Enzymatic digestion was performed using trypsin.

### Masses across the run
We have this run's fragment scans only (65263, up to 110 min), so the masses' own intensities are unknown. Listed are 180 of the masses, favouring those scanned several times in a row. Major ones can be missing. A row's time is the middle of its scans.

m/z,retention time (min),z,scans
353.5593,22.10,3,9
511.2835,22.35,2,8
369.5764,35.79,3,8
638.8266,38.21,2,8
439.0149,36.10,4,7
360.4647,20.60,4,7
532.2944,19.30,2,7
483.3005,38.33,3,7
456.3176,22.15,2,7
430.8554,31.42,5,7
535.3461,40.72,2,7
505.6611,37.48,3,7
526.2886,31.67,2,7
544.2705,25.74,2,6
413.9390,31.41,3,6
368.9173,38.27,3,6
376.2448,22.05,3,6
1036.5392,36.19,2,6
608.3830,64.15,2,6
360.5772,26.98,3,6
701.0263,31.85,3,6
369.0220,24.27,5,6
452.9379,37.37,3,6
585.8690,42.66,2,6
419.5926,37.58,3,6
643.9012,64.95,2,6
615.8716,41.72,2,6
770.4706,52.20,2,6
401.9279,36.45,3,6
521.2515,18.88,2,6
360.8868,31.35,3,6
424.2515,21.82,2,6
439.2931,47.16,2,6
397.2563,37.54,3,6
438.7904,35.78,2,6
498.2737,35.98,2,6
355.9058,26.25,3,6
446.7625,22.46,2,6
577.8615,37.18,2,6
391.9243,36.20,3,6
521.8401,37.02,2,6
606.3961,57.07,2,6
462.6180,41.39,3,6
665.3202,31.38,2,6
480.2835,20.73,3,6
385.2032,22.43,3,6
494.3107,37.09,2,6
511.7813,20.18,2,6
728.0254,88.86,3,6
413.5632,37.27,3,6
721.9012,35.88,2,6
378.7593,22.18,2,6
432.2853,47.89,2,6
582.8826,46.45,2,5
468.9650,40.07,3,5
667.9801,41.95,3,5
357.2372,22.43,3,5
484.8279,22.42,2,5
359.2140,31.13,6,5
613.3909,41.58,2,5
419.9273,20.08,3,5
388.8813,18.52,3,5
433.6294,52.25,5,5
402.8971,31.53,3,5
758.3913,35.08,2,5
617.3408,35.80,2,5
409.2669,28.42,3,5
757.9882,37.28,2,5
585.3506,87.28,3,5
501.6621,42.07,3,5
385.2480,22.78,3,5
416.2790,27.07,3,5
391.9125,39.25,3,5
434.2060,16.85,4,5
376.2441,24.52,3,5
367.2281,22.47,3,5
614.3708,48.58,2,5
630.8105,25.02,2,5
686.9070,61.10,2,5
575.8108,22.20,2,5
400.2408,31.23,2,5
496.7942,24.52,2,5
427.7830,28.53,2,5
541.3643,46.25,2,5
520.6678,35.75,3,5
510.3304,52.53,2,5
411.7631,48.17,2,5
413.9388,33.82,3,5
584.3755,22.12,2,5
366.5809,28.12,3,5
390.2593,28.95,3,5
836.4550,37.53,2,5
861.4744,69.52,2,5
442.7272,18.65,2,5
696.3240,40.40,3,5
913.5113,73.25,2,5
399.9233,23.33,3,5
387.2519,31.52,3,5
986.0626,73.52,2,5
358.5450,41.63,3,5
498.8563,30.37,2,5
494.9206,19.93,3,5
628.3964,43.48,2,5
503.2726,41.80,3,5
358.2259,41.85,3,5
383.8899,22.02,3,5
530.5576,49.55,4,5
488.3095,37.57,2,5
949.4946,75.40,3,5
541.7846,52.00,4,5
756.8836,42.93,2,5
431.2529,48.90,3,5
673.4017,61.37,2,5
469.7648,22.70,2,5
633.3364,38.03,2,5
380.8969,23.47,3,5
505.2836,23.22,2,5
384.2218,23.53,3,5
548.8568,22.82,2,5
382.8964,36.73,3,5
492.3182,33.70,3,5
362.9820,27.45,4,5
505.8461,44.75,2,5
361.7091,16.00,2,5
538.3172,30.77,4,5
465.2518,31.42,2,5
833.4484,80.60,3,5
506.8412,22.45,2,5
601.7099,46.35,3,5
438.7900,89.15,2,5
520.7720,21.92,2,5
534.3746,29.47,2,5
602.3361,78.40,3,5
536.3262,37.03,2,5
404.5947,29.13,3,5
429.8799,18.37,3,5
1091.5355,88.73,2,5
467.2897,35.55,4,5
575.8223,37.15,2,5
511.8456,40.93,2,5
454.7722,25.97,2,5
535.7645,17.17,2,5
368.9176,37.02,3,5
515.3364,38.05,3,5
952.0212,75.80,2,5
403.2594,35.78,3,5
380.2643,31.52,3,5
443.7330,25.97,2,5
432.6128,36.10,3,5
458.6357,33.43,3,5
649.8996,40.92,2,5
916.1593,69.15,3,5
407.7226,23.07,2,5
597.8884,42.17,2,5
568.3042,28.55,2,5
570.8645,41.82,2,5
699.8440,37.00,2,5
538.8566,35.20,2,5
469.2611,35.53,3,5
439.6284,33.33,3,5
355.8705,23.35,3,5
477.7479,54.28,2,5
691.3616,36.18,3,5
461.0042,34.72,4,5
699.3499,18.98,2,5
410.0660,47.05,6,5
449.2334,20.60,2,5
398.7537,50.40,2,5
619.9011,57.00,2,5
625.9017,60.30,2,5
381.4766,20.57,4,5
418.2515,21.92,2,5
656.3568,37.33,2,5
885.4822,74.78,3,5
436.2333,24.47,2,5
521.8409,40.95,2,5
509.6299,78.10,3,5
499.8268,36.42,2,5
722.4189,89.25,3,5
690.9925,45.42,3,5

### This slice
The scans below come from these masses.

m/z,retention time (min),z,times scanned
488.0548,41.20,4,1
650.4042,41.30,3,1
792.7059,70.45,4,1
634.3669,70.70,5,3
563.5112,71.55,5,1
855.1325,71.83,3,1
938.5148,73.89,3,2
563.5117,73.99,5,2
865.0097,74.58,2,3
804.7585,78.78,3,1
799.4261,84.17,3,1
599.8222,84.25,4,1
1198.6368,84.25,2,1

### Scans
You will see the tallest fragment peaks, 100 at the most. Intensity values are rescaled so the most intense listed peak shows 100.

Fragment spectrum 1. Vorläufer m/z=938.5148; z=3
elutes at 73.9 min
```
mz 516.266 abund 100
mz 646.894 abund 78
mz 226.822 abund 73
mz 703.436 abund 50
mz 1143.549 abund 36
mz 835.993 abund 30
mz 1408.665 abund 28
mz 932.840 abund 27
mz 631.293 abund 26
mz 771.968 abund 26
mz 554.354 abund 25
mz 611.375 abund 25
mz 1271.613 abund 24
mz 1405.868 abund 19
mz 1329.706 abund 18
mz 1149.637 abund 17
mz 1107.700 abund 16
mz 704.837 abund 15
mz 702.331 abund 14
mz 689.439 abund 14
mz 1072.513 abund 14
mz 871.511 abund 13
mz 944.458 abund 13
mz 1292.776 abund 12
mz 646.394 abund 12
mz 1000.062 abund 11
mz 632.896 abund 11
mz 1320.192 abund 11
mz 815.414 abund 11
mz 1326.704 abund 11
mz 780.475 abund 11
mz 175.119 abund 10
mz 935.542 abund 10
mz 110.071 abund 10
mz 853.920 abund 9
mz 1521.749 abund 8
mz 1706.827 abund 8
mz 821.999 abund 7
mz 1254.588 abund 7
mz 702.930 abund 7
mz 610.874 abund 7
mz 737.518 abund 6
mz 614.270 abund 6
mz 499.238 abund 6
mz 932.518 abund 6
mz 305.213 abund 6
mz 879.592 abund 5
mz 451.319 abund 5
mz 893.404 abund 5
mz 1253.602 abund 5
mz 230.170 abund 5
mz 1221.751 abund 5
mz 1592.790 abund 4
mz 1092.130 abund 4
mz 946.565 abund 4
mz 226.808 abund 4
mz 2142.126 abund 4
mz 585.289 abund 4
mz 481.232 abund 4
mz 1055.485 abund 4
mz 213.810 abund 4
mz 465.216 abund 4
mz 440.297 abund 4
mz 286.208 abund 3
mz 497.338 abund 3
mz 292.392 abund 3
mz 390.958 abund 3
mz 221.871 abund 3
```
Peak assignments: 175.119 [y1] | 516.266 [y4] | 631.293 [y5] | 702.331 [y6] | 815.414 [y7] | 944.458 [y8] | 1072.513 [y9] | 1143.549 [y10] | 1271.613 [y11] | 1408.665 [y12] | 704.837 [y12 2+] | 1521.749 [y13] | 1592.790 [y14] | 1706.827 [y15] | 853.920 [y15 2+] | 737.518 [b1] | 879.592 [b3] | 440.297 [b3 2+] | 1107.700 [b5] | 554.354 [b5 2+] | 1221.751 [b6] | 611.375 [b6 2+] | 1292.776 [b7] | 646.894 [b7 2+] | 1405.868 [b8] | 703.436 [b8 2+] | 771.968 [b9 2+] | 835.993 [b10 2+] | 871.511 [b11 2+] | 935.542 [b12 2+] | 1000.062 [b13 2+] | 1092.130 [b15 2+] | 1149.637 [b16 2+] | 499.238 [y4-NH3] | 614.270 [y5-NH3] | 1055.485 [y9-NH3] | 1253.602 [y11-H2O] | 1254.588 [y11-NH3] | 932.518 [p-H2O 3+] | 932.840 [p-NH3 3+] | 110.071 [imm H] | 305.213 [whole tag]
Potential peptides:
- [TMTpro]-K[TMTpro]AAIDNAIHQAQELAN[Deamidated]GFHR [0.99]

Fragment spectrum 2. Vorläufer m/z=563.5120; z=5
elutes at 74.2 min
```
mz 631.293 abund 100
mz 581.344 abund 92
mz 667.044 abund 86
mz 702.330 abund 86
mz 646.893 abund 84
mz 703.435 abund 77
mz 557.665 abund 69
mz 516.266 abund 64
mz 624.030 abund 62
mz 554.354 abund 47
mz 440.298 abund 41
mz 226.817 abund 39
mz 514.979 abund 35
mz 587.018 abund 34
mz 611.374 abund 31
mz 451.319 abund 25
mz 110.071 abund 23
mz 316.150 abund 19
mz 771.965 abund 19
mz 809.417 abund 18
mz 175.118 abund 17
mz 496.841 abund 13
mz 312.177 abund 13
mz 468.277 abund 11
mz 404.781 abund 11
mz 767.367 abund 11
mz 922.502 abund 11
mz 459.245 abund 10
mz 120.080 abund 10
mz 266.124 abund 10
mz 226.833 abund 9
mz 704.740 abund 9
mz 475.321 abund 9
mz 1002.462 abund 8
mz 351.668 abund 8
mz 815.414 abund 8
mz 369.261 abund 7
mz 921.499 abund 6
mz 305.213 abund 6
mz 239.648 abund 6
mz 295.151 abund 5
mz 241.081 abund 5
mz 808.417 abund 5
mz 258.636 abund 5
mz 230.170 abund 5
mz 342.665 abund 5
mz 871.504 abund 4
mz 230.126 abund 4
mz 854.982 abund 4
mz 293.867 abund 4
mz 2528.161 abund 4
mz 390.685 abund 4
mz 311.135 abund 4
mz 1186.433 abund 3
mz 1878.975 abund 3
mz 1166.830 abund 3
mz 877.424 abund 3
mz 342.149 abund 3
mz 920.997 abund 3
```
Same neutral mass as scan 1, in a different charge state and at about the same time. Recurring here: that scan's b7 2+, b8 2+, b9 2+, y1, y4, y5, y6 and y7.
Peak assignments: 175.118 [y1] | 312.177 [y2] | 459.245 [y3] | 230.126 [y3 2+] | 516.266 [y4] | 258.636 [y4 2+] | 631.293 [y5] | 316.150 [y5 2+] | 702.330 [y6] | 351.668 [y6 2+] | 815.414 [y7] | 369.261 [b1 2+] | 404.781 [b2 2+] | 440.298 [b3 2+] | 496.841 [b4 2+] | 554.354 [b5 2+] | 611.374 [b6 2+] | 646.893 [b7 2+] | 703.435 [b8 2+] | 771.965 [b9 2+] | 514.979 [b9 3+] | 557.665 [b10 3+] | 581.344 [b11 3+] | 624.030 [b12 3+] | 667.044 [b13 3+] | 704.740 [b14 3+] | 295.151 [y2-NH3] | 266.124 [HQ internal] | 110.071 [imm H] | 120.080 [imm F] | 305.213 [whole tag]
Potential peptides:
- [TMTpro]-K[TMTpro]AAIDNAIHQAQELAN[Deamidated]GFHR [0.90]

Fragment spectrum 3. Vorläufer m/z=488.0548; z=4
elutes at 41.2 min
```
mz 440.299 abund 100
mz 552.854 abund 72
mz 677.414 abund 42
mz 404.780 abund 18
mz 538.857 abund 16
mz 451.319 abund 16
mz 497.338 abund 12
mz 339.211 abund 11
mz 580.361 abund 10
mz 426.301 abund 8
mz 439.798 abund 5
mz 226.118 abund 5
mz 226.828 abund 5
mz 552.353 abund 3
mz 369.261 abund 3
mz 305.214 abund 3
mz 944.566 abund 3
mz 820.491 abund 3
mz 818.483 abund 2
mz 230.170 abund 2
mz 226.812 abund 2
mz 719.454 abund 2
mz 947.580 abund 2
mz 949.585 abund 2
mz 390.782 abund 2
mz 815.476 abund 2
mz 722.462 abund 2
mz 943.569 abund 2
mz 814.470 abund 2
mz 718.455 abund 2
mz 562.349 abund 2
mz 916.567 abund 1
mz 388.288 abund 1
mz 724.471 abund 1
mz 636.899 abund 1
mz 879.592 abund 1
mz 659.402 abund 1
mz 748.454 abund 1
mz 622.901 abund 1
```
Peak assignments: 451.319 [y1] | 580.361 [y2] | 677.414 [y3] | 339.211 [y3 2+] | 748.454 [y4] | 369.261 [b1 2+] | 404.780 [b2 2+] | 879.592 [b3] | 440.299 [b3 2+] | 552.854 [b5 2+] | 636.899 [b7 2+] | 562.349 [y2-H2O] | 659.402 [y3-H2O] | 226.118 [PQ internal] | 305.214 [whole tag]
Potential peptides:
- [TMTpro]-K[TMTpro]AAPQPAPEK[TMTpro] [0.99]

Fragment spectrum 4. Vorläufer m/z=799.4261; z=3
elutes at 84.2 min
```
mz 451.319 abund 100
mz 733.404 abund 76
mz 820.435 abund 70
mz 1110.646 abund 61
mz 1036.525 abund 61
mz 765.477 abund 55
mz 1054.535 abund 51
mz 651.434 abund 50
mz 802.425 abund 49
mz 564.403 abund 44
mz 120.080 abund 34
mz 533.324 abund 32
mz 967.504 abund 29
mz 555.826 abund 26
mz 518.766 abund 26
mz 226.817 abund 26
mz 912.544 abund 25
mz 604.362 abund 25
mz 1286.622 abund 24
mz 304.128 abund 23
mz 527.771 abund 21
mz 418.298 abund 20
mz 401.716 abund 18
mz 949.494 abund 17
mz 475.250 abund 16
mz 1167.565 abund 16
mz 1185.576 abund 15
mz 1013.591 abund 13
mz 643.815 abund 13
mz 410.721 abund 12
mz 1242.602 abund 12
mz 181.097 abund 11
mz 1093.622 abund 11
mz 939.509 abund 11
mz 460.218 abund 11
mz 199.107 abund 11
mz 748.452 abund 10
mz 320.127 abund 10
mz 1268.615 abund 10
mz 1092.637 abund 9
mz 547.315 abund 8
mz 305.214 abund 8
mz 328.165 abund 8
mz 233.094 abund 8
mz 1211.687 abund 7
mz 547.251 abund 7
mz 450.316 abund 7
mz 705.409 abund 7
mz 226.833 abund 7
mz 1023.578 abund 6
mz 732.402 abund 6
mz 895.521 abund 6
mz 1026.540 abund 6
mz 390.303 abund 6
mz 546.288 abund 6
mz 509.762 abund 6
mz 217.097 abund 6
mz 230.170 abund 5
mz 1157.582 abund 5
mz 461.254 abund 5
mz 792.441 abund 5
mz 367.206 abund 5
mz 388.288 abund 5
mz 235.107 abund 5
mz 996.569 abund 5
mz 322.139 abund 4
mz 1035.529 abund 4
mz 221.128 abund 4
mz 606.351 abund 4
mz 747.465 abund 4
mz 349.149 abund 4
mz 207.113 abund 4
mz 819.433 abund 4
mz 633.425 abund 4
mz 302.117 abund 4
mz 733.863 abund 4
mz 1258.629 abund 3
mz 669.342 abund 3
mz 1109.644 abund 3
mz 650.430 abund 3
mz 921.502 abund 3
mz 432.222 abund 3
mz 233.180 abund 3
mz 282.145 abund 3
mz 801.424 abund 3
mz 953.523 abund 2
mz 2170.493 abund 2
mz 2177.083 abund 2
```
Peak assignments: 451.319 [y1] | 564.403 [y2] | 651.434 [y3] | 765.477 [y4] | 912.544 [y5] | 1013.591 [y6] | 1110.646 [y7] | 555.826 [y7 2+] | 1211.687 [y8] | 606.351 [y8 2+] | 418.298 [b1] | 533.324 [b2] | 604.362 [b3] | 733.404 [b4] | 820.435 [b5] | 967.504 [b6] | 1054.535 [b7] | 1185.576 [b8] | 1286.622 [b9] | 633.425 [y3-H2O] | 747.465 [y4-H2O] | 748.452 [y4-NH3] | 895.521 [y5-NH3] | 996.569 [y6-NH3] | 1092.637 [y7-H2O] | 1093.622 [y7-NH3] | 547.315 [y7-NH3 2+] | 802.425 [b5-H2O] | 949.494 [b6-H2O] | 1036.525 [b7-H2O] | 1167.565 [b8-H2O] | 1268.615 [b9-H2O] | 390.303 [a1] | 705.409 [a4] | 792.441 [a5] | 939.509 [a6] | 1026.540 [a7] | 1157.582 [a8] | 1258.629 [a9] | 181.097 [TP-H2O internal] | 199.107 [TP internal] | 207.113 [SF-CO internal] | 217.097 [SF-H2O internal] | 233.094 [MT internal] | 235.107 [SF internal] | 302.117 [SMT-H2O internal] | 304.128 [SFS-H2O internal] | 320.127 [SMT internal] | 322.139 [SFS internal] | 349.149 [FNS internal] | 460.218 [PTFN internal] | 547.251 [PTFNS internal] | 120.080 [imm F] | 305.214 [whole tag]
Potential peptides:
- [TMTpro]-IDAESFSMTPTFNSLK[TMTpro] [0.99]

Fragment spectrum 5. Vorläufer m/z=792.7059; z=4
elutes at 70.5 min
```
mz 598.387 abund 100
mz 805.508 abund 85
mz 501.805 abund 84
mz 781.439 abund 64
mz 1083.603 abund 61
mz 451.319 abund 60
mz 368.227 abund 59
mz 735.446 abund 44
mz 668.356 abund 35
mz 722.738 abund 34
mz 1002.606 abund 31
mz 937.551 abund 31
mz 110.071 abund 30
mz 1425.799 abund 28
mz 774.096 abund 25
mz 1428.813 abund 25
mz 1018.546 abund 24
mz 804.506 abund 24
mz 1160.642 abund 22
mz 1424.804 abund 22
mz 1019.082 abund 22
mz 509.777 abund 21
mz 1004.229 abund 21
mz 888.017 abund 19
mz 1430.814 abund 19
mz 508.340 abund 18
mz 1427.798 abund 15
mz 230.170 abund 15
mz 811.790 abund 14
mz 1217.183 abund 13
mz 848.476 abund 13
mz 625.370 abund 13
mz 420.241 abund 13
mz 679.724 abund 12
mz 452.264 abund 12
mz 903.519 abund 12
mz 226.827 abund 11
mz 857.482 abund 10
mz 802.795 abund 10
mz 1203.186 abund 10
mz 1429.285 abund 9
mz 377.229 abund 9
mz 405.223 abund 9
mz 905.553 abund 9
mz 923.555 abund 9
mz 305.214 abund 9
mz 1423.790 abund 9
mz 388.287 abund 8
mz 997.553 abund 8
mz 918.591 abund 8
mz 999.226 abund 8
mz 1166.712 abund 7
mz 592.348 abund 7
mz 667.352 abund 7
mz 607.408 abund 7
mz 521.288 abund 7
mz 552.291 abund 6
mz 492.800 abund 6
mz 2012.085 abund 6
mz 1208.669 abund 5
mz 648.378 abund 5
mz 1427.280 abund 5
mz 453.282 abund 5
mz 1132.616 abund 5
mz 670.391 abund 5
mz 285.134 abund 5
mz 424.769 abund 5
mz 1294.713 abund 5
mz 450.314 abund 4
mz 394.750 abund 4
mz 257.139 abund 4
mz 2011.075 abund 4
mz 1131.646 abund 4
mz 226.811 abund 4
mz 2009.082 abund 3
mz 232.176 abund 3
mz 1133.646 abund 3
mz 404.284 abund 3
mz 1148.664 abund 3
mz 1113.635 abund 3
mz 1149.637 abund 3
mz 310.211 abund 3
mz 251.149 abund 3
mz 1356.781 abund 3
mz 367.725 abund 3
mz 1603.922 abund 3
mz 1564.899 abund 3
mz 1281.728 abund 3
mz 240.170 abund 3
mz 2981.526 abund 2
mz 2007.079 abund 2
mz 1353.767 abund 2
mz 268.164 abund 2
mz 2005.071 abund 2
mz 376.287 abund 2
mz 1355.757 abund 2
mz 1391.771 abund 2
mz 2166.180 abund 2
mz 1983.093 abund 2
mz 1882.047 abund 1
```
Peak assignments: 451.319 [y1] | 598.387 [y2] | 735.446 [y3] | 368.227 [y3 2+] | 424.769 [y4 2+] | 905.553 [y5] | 453.282 [y5 2+] | 1002.606 [y6] | 501.805 [y6 2+] | 1131.646 [y7] | 1294.713 [y8] | 1603.922 [y11] | 404.284 [b1] | 394.750 [b4 2+] | 903.519 [b5] | 452.264 [b5 2+] | 1018.546 [b6] | 509.777 [b6 2+] | 1564.899 [b8] | 888.017 [b10 2+] | 592.348 [b10 3+] | 937.551 [b11 2+] | 625.370 [b11 3+] | 1019.082 [b12 2+] | 679.724 [b12 3+] | 1083.603 [b13 2+] | 722.738 [b13 3+] | 1160.642 [b15 2+] | 774.096 [b15 3+] | 1217.183 [b16 2+] | 811.790 [b16 3+] | 857.482 [b17 3+] | 1113.635 [y7-H2O] | 1208.669 [b16-NH3 2+] | 376.287 [a1] | 251.149 [LH internal] | 257.139 [HF-CO internal] | 268.164 [PGL internal] | 285.134 [HF internal] | 310.211 [PLV internal] | 405.223 [PGLH internal] | 552.291 [PGLHF internal] | 110.071 [imm H] | 305.214 [whole tag]
Potential peptides:
- [TMTpro]-VLRDDDNK[TMTpro]PLVYEPGLHFK[TMTpro] [0.99]
Apparently also in the isolation window: [TMTpro]-DTFIPTVGK[TMTpro], 2+, precursor 793.48. Ions: 508.340 [y2] | 521.288 [b2] | 607.408 [y3] | 668.356 [b3] | 781.439 [b4] | 805.508 [y5] | 918.591 [y6] | 1166.712 [y8]

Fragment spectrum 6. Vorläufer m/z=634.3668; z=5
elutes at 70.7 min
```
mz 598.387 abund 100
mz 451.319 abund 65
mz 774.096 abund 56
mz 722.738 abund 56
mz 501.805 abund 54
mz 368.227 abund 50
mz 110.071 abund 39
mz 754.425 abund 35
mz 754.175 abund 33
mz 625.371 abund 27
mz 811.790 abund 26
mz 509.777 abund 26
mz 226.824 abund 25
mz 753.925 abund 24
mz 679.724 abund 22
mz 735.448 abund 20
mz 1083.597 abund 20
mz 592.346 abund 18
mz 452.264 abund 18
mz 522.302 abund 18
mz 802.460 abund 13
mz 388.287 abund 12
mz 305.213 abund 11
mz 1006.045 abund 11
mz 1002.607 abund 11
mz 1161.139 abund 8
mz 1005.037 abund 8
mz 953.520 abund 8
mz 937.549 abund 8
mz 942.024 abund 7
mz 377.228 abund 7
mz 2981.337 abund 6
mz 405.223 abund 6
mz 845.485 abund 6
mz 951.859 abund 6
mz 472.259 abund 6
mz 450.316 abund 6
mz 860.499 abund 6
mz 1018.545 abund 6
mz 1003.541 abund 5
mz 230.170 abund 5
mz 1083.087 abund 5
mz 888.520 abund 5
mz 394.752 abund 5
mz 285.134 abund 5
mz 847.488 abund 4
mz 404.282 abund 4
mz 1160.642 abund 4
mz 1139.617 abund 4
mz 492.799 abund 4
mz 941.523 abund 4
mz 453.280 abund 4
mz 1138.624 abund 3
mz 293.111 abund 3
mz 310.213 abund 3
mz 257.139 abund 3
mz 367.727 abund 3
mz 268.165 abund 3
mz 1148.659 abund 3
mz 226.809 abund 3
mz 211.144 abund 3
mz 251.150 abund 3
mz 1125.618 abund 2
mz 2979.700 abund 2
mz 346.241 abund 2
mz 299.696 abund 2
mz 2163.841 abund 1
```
Same neutral mass as scan 5, at another charge and at about the same time. Shared peaks include that scan's b16 3+, y1, y2, y3, y3 2+, y5 2+, y6 and y6 2+.
Peak assignments: 451.319 [y1] | 598.387 [y2] | 299.696 [y2 2+] | 735.448 [y3] | 368.227 [y3 2+] | 453.280 [y5 2+] | 1002.607 [y6] | 501.805 [y6 2+] | 802.460 [y11 2+] | 404.282 [b1] | 394.752 [b4 2+] | 452.264 [b5 2+] | 1018.545 [b6] | 509.777 [b6 2+] | 522.302 [b8 3+] | 592.346 [b10 3+] | 937.549 [b11 2+] | 625.371 [b11 3+] | 679.724 [b12 3+] | 1083.597 [b13 2+] | 722.738 [b13 3+] | 1160.642 [b15 2+] | 774.096 [b15 3+] | 811.790 [b16 3+] | 888.520 [y5-NH3] | 211.144 [PL internal] | 251.150 [LH internal] | 257.139 [HF-CO internal] | 268.165 [PGL internal] | 285.134 [HF internal] | 293.111 [YE internal] | 310.213 [PLV internal] | 405.223 [PGLH internal] | 110.071 [imm H] | 305.213 [whole tag] | 1161.139 [b15 2+ 13C]
Potential peptides:
- [TMTpro]-VLRDDDNK[TMTpro]PLVYEPGLHFK[TMTpro] [0.99]

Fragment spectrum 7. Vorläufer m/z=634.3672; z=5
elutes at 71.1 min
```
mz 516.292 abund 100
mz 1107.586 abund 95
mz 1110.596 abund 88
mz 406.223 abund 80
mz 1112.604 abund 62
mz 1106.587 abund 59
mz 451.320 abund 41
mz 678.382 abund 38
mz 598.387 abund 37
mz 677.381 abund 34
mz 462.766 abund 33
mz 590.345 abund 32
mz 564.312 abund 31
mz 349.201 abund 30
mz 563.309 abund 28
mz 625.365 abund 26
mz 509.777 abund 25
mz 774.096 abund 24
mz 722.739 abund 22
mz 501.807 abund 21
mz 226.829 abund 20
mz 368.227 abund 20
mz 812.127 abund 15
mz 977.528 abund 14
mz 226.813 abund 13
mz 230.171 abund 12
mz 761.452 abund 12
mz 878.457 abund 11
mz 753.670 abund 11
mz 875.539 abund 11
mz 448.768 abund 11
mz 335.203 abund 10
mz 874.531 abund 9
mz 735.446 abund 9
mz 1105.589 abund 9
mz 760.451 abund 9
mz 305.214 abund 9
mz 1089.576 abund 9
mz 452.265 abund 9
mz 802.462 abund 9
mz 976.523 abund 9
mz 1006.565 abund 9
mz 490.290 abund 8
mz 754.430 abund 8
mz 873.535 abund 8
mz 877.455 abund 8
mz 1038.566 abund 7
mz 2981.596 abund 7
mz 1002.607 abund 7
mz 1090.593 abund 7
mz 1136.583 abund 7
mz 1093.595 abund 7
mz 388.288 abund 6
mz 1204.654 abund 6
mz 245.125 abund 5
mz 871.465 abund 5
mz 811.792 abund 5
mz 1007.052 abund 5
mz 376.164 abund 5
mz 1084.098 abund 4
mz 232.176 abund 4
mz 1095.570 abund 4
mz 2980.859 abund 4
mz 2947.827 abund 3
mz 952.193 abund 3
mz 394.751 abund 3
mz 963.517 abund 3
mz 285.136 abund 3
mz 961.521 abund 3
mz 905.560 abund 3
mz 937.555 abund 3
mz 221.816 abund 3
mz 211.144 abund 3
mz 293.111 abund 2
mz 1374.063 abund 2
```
Same precursor as scan 6 and at about the same time. The peaks in common include that scan's b16 3+, y1, y2, y3, y3 2+, y6, y6 2+ and y11 2+.
Peak assignments: 451.320 [y1] | 598.387 [y2] | 735.446 [y3] | 368.227 [y3 2+] | 905.560 [y5] | 1002.607 [y6] | 501.807 [y6 2+] | 802.462 [y11 2+] | 394.751 [b4 2+] | 452.265 [b5 2+] | 509.777 [b6 2+] | 937.555 [b11 2+] | 625.365 [b11 3+] | 722.739 [b13 3+] | 774.096 [b15 3+] | 811.792 [b16 3+] | 305.214 [whole tag]
Potential peptides:
- [TMTpro]-VLRDDDNK[TMTpro]PLVYEPGLHFK[TMTpro] [0.99]

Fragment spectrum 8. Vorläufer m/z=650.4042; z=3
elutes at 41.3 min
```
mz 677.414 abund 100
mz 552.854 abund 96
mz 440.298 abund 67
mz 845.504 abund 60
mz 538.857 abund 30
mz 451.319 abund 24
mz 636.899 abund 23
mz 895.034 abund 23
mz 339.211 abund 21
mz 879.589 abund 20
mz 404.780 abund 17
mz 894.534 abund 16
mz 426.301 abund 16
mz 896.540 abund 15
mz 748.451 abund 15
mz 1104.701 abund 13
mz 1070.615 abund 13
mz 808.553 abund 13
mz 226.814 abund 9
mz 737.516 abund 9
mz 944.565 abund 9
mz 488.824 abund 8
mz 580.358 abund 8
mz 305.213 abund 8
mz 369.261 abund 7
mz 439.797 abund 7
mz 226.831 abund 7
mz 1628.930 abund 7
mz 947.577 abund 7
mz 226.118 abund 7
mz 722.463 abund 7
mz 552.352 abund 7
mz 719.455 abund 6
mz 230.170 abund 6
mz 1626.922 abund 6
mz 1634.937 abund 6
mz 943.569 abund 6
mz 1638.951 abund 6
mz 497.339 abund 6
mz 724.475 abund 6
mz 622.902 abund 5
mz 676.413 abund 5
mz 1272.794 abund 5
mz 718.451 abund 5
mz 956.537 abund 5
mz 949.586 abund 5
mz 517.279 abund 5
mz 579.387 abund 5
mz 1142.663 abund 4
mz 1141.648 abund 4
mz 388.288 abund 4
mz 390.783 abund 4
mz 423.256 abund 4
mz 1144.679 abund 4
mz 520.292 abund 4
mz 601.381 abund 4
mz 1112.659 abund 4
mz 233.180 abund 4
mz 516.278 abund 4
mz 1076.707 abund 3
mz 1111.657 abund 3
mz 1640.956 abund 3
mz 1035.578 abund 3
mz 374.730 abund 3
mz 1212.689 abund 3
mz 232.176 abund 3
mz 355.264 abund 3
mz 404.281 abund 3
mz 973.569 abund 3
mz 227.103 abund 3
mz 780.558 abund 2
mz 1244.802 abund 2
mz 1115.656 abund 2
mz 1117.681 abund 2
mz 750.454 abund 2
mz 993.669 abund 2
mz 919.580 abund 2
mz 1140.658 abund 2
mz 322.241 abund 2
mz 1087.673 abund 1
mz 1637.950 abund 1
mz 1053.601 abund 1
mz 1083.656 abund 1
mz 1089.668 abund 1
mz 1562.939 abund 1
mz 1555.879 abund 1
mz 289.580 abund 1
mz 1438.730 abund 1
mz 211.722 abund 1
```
The same neutral mass as scan 3, in a different charge state and at about the same time. The peaks in common include scan 3's b3 2+, b5 2+, b7 2+, y1, y2, y3, y3 2+ and y4.
Peak assignments: 451.319 [y1] | 580.358 [y2] | 677.414 [y3] | 339.211 [y3 2+] | 748.451 [y4] | 374.730 [y4 2+] | 845.504 [y5] | 423.256 [y5 2+] | 973.569 [y6] | 1070.615 [y7] | 1141.648 [y8] | 1212.689 [y9] | 737.516 [b1] | 369.261 [b1 2+] | 808.553 [b2] | 404.780 [b2 2+] | 879.589 [b3] | 440.298 [b3 2+] | 488.824 [b4 2+] | 1104.701 [b5] | 552.854 [b5 2+] | 601.381 [b6 2+] | 1272.794 [b7] | 636.899 [b7 2+] | 956.537 [y6-NH3] | 1087.673 [b5-NH3] | 676.413 [b8-H2O 2+] | 780.558 [a2] | 1076.707 [a5] | 1244.802 [a7] | 226.118 [PQ internal] | 227.103 [PE internal] | 305.213 [whole tag]
Potential peptides:
- [TMTpro]-K[TMTpro]AAPQPAPEK[TMTpro] [0.99]

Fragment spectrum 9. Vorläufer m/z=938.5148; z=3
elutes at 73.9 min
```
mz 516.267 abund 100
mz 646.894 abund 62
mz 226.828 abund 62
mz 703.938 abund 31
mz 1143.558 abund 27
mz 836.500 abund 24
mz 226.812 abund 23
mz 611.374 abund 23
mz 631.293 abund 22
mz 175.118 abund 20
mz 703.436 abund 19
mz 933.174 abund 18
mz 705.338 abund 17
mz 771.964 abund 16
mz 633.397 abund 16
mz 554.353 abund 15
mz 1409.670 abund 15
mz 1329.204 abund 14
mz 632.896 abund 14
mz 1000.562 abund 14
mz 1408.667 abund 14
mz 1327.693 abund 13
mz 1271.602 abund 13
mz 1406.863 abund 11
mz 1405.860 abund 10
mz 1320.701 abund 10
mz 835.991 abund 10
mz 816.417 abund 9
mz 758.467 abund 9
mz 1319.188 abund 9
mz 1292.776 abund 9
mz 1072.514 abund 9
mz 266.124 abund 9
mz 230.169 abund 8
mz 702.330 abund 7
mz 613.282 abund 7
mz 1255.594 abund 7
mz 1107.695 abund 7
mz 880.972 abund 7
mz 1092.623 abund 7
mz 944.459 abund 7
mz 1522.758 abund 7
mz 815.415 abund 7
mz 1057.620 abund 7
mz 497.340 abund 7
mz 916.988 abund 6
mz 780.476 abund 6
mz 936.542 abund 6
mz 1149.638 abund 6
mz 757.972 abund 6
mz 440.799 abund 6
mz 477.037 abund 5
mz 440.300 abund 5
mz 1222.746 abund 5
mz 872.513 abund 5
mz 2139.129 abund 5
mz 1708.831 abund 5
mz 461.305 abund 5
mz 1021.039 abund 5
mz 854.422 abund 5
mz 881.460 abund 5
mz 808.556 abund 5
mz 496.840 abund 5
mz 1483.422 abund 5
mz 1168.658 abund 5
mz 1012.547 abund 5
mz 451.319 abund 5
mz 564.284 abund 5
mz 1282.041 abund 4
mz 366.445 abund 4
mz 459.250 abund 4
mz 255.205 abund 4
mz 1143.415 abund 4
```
The same precursor as scan 1 and at about the same time. The peaks in common include scan 1's y5, y6, y7, y8, y9, y10, y11 and y12.
Peak assignments: 175.118 [y1] | 459.250 [y3] | 516.267 [y4] | 631.293 [y5] | 702.330 [y6] | 815.415 [y7] | 944.459 [y8] | 1072.514 [y9] | 1143.558 [y10] | 1271.602 [y11] | 1408.667 [y12] | 808.556 [b2] | 440.300 [b3 2+] | 496.840 [b4 2+] | 1107.695 [b5] | 554.353 [b5 2+] | 611.374 [b6 2+] | 1292.776 [b7] | 646.894 [b7 2+] | 1405.860 [b8] | 703.436 [b8 2+] | 771.964 [b9 2+] | 835.991 [b10 2+] | 1149.638 [b16 2+] | 266.124 [HQ internal] | 440.799 [b3 2+ 13C] | 703.938 [b8 2+ 13C] | 1406.863 [b8 13C] | 1409.670 [y12 13C]
Potential peptides:
- [TMTpro]-K[TMTpro]AAIDNAIHQAQELAN[Deamidated]GFHR [0.99]

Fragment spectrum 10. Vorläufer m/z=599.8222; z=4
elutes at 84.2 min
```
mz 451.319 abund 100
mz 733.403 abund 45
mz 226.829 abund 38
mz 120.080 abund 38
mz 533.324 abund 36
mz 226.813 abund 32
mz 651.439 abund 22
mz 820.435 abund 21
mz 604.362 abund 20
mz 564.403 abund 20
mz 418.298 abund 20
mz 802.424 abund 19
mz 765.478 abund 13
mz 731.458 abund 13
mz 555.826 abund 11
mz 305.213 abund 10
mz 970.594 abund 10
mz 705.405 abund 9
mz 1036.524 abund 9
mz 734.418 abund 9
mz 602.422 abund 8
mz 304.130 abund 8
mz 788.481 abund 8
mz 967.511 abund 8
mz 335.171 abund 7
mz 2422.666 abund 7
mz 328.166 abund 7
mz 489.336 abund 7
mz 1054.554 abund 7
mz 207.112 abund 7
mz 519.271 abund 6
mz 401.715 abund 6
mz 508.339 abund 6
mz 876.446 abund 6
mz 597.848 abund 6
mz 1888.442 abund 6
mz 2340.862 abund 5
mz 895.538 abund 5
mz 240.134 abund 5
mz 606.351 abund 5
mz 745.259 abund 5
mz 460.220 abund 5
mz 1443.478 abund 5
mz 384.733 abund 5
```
Same neutral mass as scan 4, at another charge and at about the same time. Recurring here: that scan's b5, b6, y1, y2, y3, y4, y7 2+ and y8 2+.
Peak assignments: 451.319 [y1] | 564.403 [y2] | 651.439 [y3] | 765.478 [y4] | 555.826 [y7 2+] | 606.351 [y8 2+] | 418.298 [b1] | 533.324 [b2] | 604.362 [b3] | 733.403 [b4] | 820.435 [b5] | 967.511 [b6] | 802.424 [b5-H2O] | 1036.524 [b7-H2O] | 705.405 [a4] | 460.220 [PTFN internal] | 120.080 [imm F] | 305.213 [whole tag]
Potential peptides:
- [TMTpro]-IDAESFSMTPTFNSLK[TMTpro] [0.99]

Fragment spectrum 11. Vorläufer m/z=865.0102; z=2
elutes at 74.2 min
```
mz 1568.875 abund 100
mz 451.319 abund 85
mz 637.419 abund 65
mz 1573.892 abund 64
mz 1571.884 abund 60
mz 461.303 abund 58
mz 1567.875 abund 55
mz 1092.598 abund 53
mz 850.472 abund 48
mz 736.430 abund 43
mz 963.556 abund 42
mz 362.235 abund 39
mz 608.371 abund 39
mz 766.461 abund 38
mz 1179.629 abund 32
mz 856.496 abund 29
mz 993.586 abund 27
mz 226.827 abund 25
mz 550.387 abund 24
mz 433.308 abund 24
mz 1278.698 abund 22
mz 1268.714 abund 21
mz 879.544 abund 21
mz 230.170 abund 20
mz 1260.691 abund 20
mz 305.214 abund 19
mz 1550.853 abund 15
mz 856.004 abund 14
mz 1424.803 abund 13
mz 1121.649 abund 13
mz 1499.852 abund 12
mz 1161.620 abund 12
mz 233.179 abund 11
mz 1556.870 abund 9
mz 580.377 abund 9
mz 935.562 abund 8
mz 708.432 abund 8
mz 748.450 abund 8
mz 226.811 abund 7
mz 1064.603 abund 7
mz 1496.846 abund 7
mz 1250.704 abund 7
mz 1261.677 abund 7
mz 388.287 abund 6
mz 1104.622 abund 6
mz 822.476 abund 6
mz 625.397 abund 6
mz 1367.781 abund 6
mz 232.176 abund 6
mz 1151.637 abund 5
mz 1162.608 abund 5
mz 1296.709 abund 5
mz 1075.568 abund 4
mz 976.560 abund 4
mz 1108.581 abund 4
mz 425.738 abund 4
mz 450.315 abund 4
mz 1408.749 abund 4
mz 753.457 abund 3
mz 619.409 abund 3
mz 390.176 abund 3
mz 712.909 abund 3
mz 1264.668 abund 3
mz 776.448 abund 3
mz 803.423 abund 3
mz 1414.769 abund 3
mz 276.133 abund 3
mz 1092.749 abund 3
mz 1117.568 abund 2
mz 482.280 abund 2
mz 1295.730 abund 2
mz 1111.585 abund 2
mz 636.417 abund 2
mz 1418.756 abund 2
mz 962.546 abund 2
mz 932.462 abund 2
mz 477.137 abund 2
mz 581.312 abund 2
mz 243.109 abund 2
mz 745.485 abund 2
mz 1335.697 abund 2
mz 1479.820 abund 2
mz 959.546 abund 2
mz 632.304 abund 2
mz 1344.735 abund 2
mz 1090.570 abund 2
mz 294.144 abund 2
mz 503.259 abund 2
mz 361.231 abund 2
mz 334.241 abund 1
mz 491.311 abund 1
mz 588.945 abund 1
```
Peak assignments: 451.319 [y1] | 550.387 [y2] | 637.419 [y3] | 766.461 [y4] | 879.544 [y5] | 993.586 [y6] | 1121.649 [y7] | 1268.714 [y8] | 1367.781 [y9] | 362.235 [b1] | 461.303 [b2] | 608.371 [b3] | 736.430 [b4] | 850.472 [b5] | 963.556 [b6] | 1092.598 [b7] | 1179.629 [b8] | 1278.698 [b9] | 619.409 [y3-H2O] | 748.450 [y4-H2O] | 976.560 [y6-NH3] | 1104.622 [y7-NH3] | 1250.704 [y8-H2O] | 1075.568 [b7-NH3] | 1161.620 [b8-H2O] | 1162.608 [b8-NH3] | 1260.691 [b9-H2O] | 1261.677 [b9-NH3] | 334.241 [a1] | 433.308 [a2] | 580.377 [a3] | 708.432 [a4] | 822.476 [a5] | 935.562 [a6] | 1064.603 [a7] | 1151.637 [a8] | 856.004 [p-H2O 2+] | 856.496 [p-NH3 2+] | 243.109 [QN internal] | 276.133 [FQ internal] | 390.176 [FQN internal] | 503.259 [FQNL internal] | 305.214 [whole tag]
Potential peptides:
- [TMTpro]-GVFQNLESVK[TMTpro] [0.99]

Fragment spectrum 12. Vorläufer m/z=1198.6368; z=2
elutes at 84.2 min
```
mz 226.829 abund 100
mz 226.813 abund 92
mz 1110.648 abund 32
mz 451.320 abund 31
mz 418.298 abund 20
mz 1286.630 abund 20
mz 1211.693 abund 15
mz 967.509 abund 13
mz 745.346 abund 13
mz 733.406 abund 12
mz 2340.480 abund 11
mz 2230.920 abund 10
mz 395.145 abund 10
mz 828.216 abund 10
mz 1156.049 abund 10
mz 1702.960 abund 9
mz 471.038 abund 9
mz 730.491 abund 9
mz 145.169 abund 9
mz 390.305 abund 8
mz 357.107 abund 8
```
The same neutral mass as scan 10, at another charge and at about the same time. Shared peaks include scan 10's b1, b4, b6 and y1.
Peak assignments: 451.320 [y1] | 1110.648 [y7] | 1211.693 [y8] | 418.298 [b1] | 733.406 [b4] | 967.509 [b6] | 1286.630 [b9] | 390.305 [a1]
Potential peptides:
- [TMTpro]-IDAESFSMTPTFNSLK[TMTpro] [0.90]

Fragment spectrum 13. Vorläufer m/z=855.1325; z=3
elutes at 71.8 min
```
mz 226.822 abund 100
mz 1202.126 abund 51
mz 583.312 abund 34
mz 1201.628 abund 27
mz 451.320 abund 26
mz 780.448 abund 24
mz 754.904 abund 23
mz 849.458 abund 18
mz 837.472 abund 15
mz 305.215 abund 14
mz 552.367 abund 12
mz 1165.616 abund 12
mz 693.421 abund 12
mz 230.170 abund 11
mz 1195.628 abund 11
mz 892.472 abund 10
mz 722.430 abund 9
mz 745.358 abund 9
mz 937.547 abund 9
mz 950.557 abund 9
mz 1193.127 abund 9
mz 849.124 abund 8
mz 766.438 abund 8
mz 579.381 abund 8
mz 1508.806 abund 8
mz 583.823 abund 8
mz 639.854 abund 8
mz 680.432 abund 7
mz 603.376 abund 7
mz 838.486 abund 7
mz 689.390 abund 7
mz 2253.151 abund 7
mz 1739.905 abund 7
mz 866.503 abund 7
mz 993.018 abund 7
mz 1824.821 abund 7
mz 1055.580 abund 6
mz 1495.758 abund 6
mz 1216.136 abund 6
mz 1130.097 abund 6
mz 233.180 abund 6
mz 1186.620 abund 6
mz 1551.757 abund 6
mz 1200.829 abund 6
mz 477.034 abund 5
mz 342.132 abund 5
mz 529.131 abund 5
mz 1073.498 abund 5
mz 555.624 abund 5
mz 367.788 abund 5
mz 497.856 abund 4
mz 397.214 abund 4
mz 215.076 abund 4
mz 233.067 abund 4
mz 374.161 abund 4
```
Peak assignments: 451.320 [y1] | 579.381 [y2] | 693.421 [y3] | 780.448 [y4] | 1055.580 [y6] | 1186.620 [y7] | 1739.905 [y12] | 1165.616 [b7] | 583.312 [b7 2+] | 639.854 [b8 2+] | 689.390 [b9 2+] | 1508.806 [b10] | 754.904 [b10 2+] | 892.472 [b12 2+] | 993.018 [b14 2+] | 849.124 [p-H2O 3+] | 849.458 [p-NH3 3+] | 342.132 [PED internal] | 305.215 [whole tag]
Potential peptides:
- [TMTpro]-YVTRPEDLVMFQSNQK[TMTpro] [0.99]
Apparently also in the isolation window: [TMTpro]-AQVYALNTSDGTVAWQTK[TMTpro], 3+, precursor 854.47. Ions: 552.367 [y2] | 603.376 [b3] | 766.438 [b4] | 866.503 [y4] | 937.547 [y5] | 950.557 [b6]

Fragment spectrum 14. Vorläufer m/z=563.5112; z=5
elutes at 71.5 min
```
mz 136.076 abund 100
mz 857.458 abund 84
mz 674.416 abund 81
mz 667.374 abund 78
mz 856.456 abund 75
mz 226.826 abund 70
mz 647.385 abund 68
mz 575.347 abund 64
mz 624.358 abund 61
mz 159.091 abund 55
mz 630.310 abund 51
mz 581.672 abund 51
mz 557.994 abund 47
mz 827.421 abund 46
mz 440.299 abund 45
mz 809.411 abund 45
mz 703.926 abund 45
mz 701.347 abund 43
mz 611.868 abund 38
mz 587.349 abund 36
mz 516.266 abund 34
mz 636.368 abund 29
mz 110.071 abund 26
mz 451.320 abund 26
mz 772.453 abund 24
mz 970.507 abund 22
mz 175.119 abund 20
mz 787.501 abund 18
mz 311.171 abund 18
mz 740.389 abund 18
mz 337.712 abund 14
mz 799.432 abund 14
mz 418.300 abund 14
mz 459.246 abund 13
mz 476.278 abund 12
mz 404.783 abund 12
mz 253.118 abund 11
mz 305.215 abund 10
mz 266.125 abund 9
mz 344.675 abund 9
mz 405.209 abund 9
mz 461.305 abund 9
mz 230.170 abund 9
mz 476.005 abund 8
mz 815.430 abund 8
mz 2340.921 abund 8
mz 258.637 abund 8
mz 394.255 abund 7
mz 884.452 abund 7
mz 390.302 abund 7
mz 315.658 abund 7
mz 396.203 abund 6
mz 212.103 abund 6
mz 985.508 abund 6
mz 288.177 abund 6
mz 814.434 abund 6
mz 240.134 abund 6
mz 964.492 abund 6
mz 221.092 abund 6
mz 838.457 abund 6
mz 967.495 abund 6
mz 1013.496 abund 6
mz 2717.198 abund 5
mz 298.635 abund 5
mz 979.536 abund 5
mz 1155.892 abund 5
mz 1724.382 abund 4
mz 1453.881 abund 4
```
The same neutral mass as scan 1, at another charge, but 2 min earlier. A modification may sit on another residue here, which would move the fragments between the two sites. Shared peaks include that scan's b3 2+, y1 and y4.
Peak assignments: 175.119 [y1] | 459.246 [y3] | 516.266 [y4] | 258.637 [y4 2+] | 630.310 [y5] | 315.658 [y5 2+] | 701.347 [y6] | 814.434 [y7] | 404.783 [b2 2+] | 440.299 [b3 2+] | 611.868 [b6 2+] | 647.385 [b7 2+] | 703.926 [b8 2+] | 772.453 [b9 2+] | 557.994 [b10 3+] | 581.672 [b11 3+] | 624.358 [b12 3+] | 667.374 [b13 3+] | 110.071 [imm H] | 305.215 [whole tag]
Potential peptides:
- [TMTpro]-K[TMTpro]AAIDN[Deamidated]AIHQAQELANGFHR [0.95]

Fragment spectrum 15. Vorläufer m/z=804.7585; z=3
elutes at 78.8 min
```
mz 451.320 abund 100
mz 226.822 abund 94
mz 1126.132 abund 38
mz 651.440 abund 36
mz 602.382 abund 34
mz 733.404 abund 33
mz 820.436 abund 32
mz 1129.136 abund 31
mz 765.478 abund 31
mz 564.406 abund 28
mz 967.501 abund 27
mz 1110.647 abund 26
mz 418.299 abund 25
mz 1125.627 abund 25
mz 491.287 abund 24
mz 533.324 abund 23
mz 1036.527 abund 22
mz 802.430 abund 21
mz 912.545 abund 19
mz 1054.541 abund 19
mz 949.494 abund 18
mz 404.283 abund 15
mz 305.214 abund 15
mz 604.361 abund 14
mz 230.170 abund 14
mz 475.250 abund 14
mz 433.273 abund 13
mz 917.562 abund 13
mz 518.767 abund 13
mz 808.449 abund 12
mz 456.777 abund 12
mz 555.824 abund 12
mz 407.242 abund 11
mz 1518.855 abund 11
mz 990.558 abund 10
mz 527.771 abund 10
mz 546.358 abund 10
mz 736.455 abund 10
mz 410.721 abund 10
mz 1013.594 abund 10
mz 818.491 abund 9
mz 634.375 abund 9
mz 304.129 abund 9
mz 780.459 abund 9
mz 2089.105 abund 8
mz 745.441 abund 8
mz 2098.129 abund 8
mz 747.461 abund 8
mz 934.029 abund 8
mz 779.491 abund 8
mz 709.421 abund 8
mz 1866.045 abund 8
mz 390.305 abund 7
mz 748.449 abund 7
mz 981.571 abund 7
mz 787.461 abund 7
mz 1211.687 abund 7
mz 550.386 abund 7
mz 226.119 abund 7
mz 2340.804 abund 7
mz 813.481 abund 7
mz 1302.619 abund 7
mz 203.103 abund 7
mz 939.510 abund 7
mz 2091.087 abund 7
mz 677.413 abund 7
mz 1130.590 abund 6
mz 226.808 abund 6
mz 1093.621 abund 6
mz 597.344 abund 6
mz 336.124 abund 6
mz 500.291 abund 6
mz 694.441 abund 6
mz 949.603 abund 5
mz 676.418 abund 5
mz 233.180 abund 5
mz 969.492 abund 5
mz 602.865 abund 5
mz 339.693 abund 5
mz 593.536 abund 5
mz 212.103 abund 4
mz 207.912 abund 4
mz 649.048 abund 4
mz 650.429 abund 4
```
Against scan 10, the neutral mass is about 15.99 Da heavier. Shared peaks include scan 10's b4, b5, b6, y1, y2, y3, y4 and y7 2+.
Peak assignments: 451.320 [y1] | 564.406 [y2] | 651.440 [y3] | 765.478 [y4] | 912.545 [y5] | 456.777 [y5 2+] | 1013.594 [y6] | 1110.647 [y7] | 555.824 [y7 2+] | 1211.687 [y8] | 418.299 [b1] | 533.324 [b2] | 604.361 [b3] | 733.404 [b4] | 820.436 [b5] | 967.501 [b6] | 1054.541 [b7] | 1302.619 [b9] | 747.461 [y4-H2O] | 748.449 [y4-NH3] | 1093.621 [y7-NH3] | 597.344 [y8-H2O 2+] | 802.430 [b5-H2O] | 949.494 [b6-H2O] | 1036.527 [b7-H2O] | 390.305 [a1] | 939.510 [a6] | 336.124 [SM[Oxidation]T internal] | 305.214 [whole tag]
Potential peptides:
- [TMTpro]-IDAESFSM[Oxidation]TPTFNSLK[TMTpro] [0.99]

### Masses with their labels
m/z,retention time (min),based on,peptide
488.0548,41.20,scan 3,[TMTpro]-K[TMTpro]AAPQPAPEK[TMTpro]
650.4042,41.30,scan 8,[TMTpro]-K[TMTpro]AAPQPAPEK[TMTpro]
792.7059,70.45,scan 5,[TMTpro]-VLRDDDNK[TMTpro]PLVYEPGLHFK[TMTpro]
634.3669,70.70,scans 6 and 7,[TMTpro]-VLRDDDNK[TMTpro]PLVYEPGLHFK[TMTpro]
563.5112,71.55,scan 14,[TMTpro]-K[TMTpro]AAIDN[Deamidated]AIHQAQELANGFHR
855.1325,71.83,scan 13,[TMTpro]-YVTRPEDLVMFQSNQK[TMTpro]
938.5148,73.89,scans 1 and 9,[TMTpro]-K[TMTpro]AAIDNAIHQAQELAN[Deamidated]GFHR
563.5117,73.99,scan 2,[TMTpro]-K[TMTpro]AAIDNAIHQAQELAN[Deamidated]GFHR
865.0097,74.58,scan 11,[TMTpro]-GVFQNLESVK[TMTpro]
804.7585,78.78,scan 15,[TMTpro]-IDAESFSM[Oxidation]TPTFNSLK[TMTpro]
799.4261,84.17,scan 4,[TMTpro]-IDAESFSMTPTFNSLK[TMTpro]
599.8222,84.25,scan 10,[TMTpro]-IDAESFSMTPTFNSLK[TMTpro]
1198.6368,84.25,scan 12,[TMTpro]-IDAESFSMTPTFNSLK[TMTpro]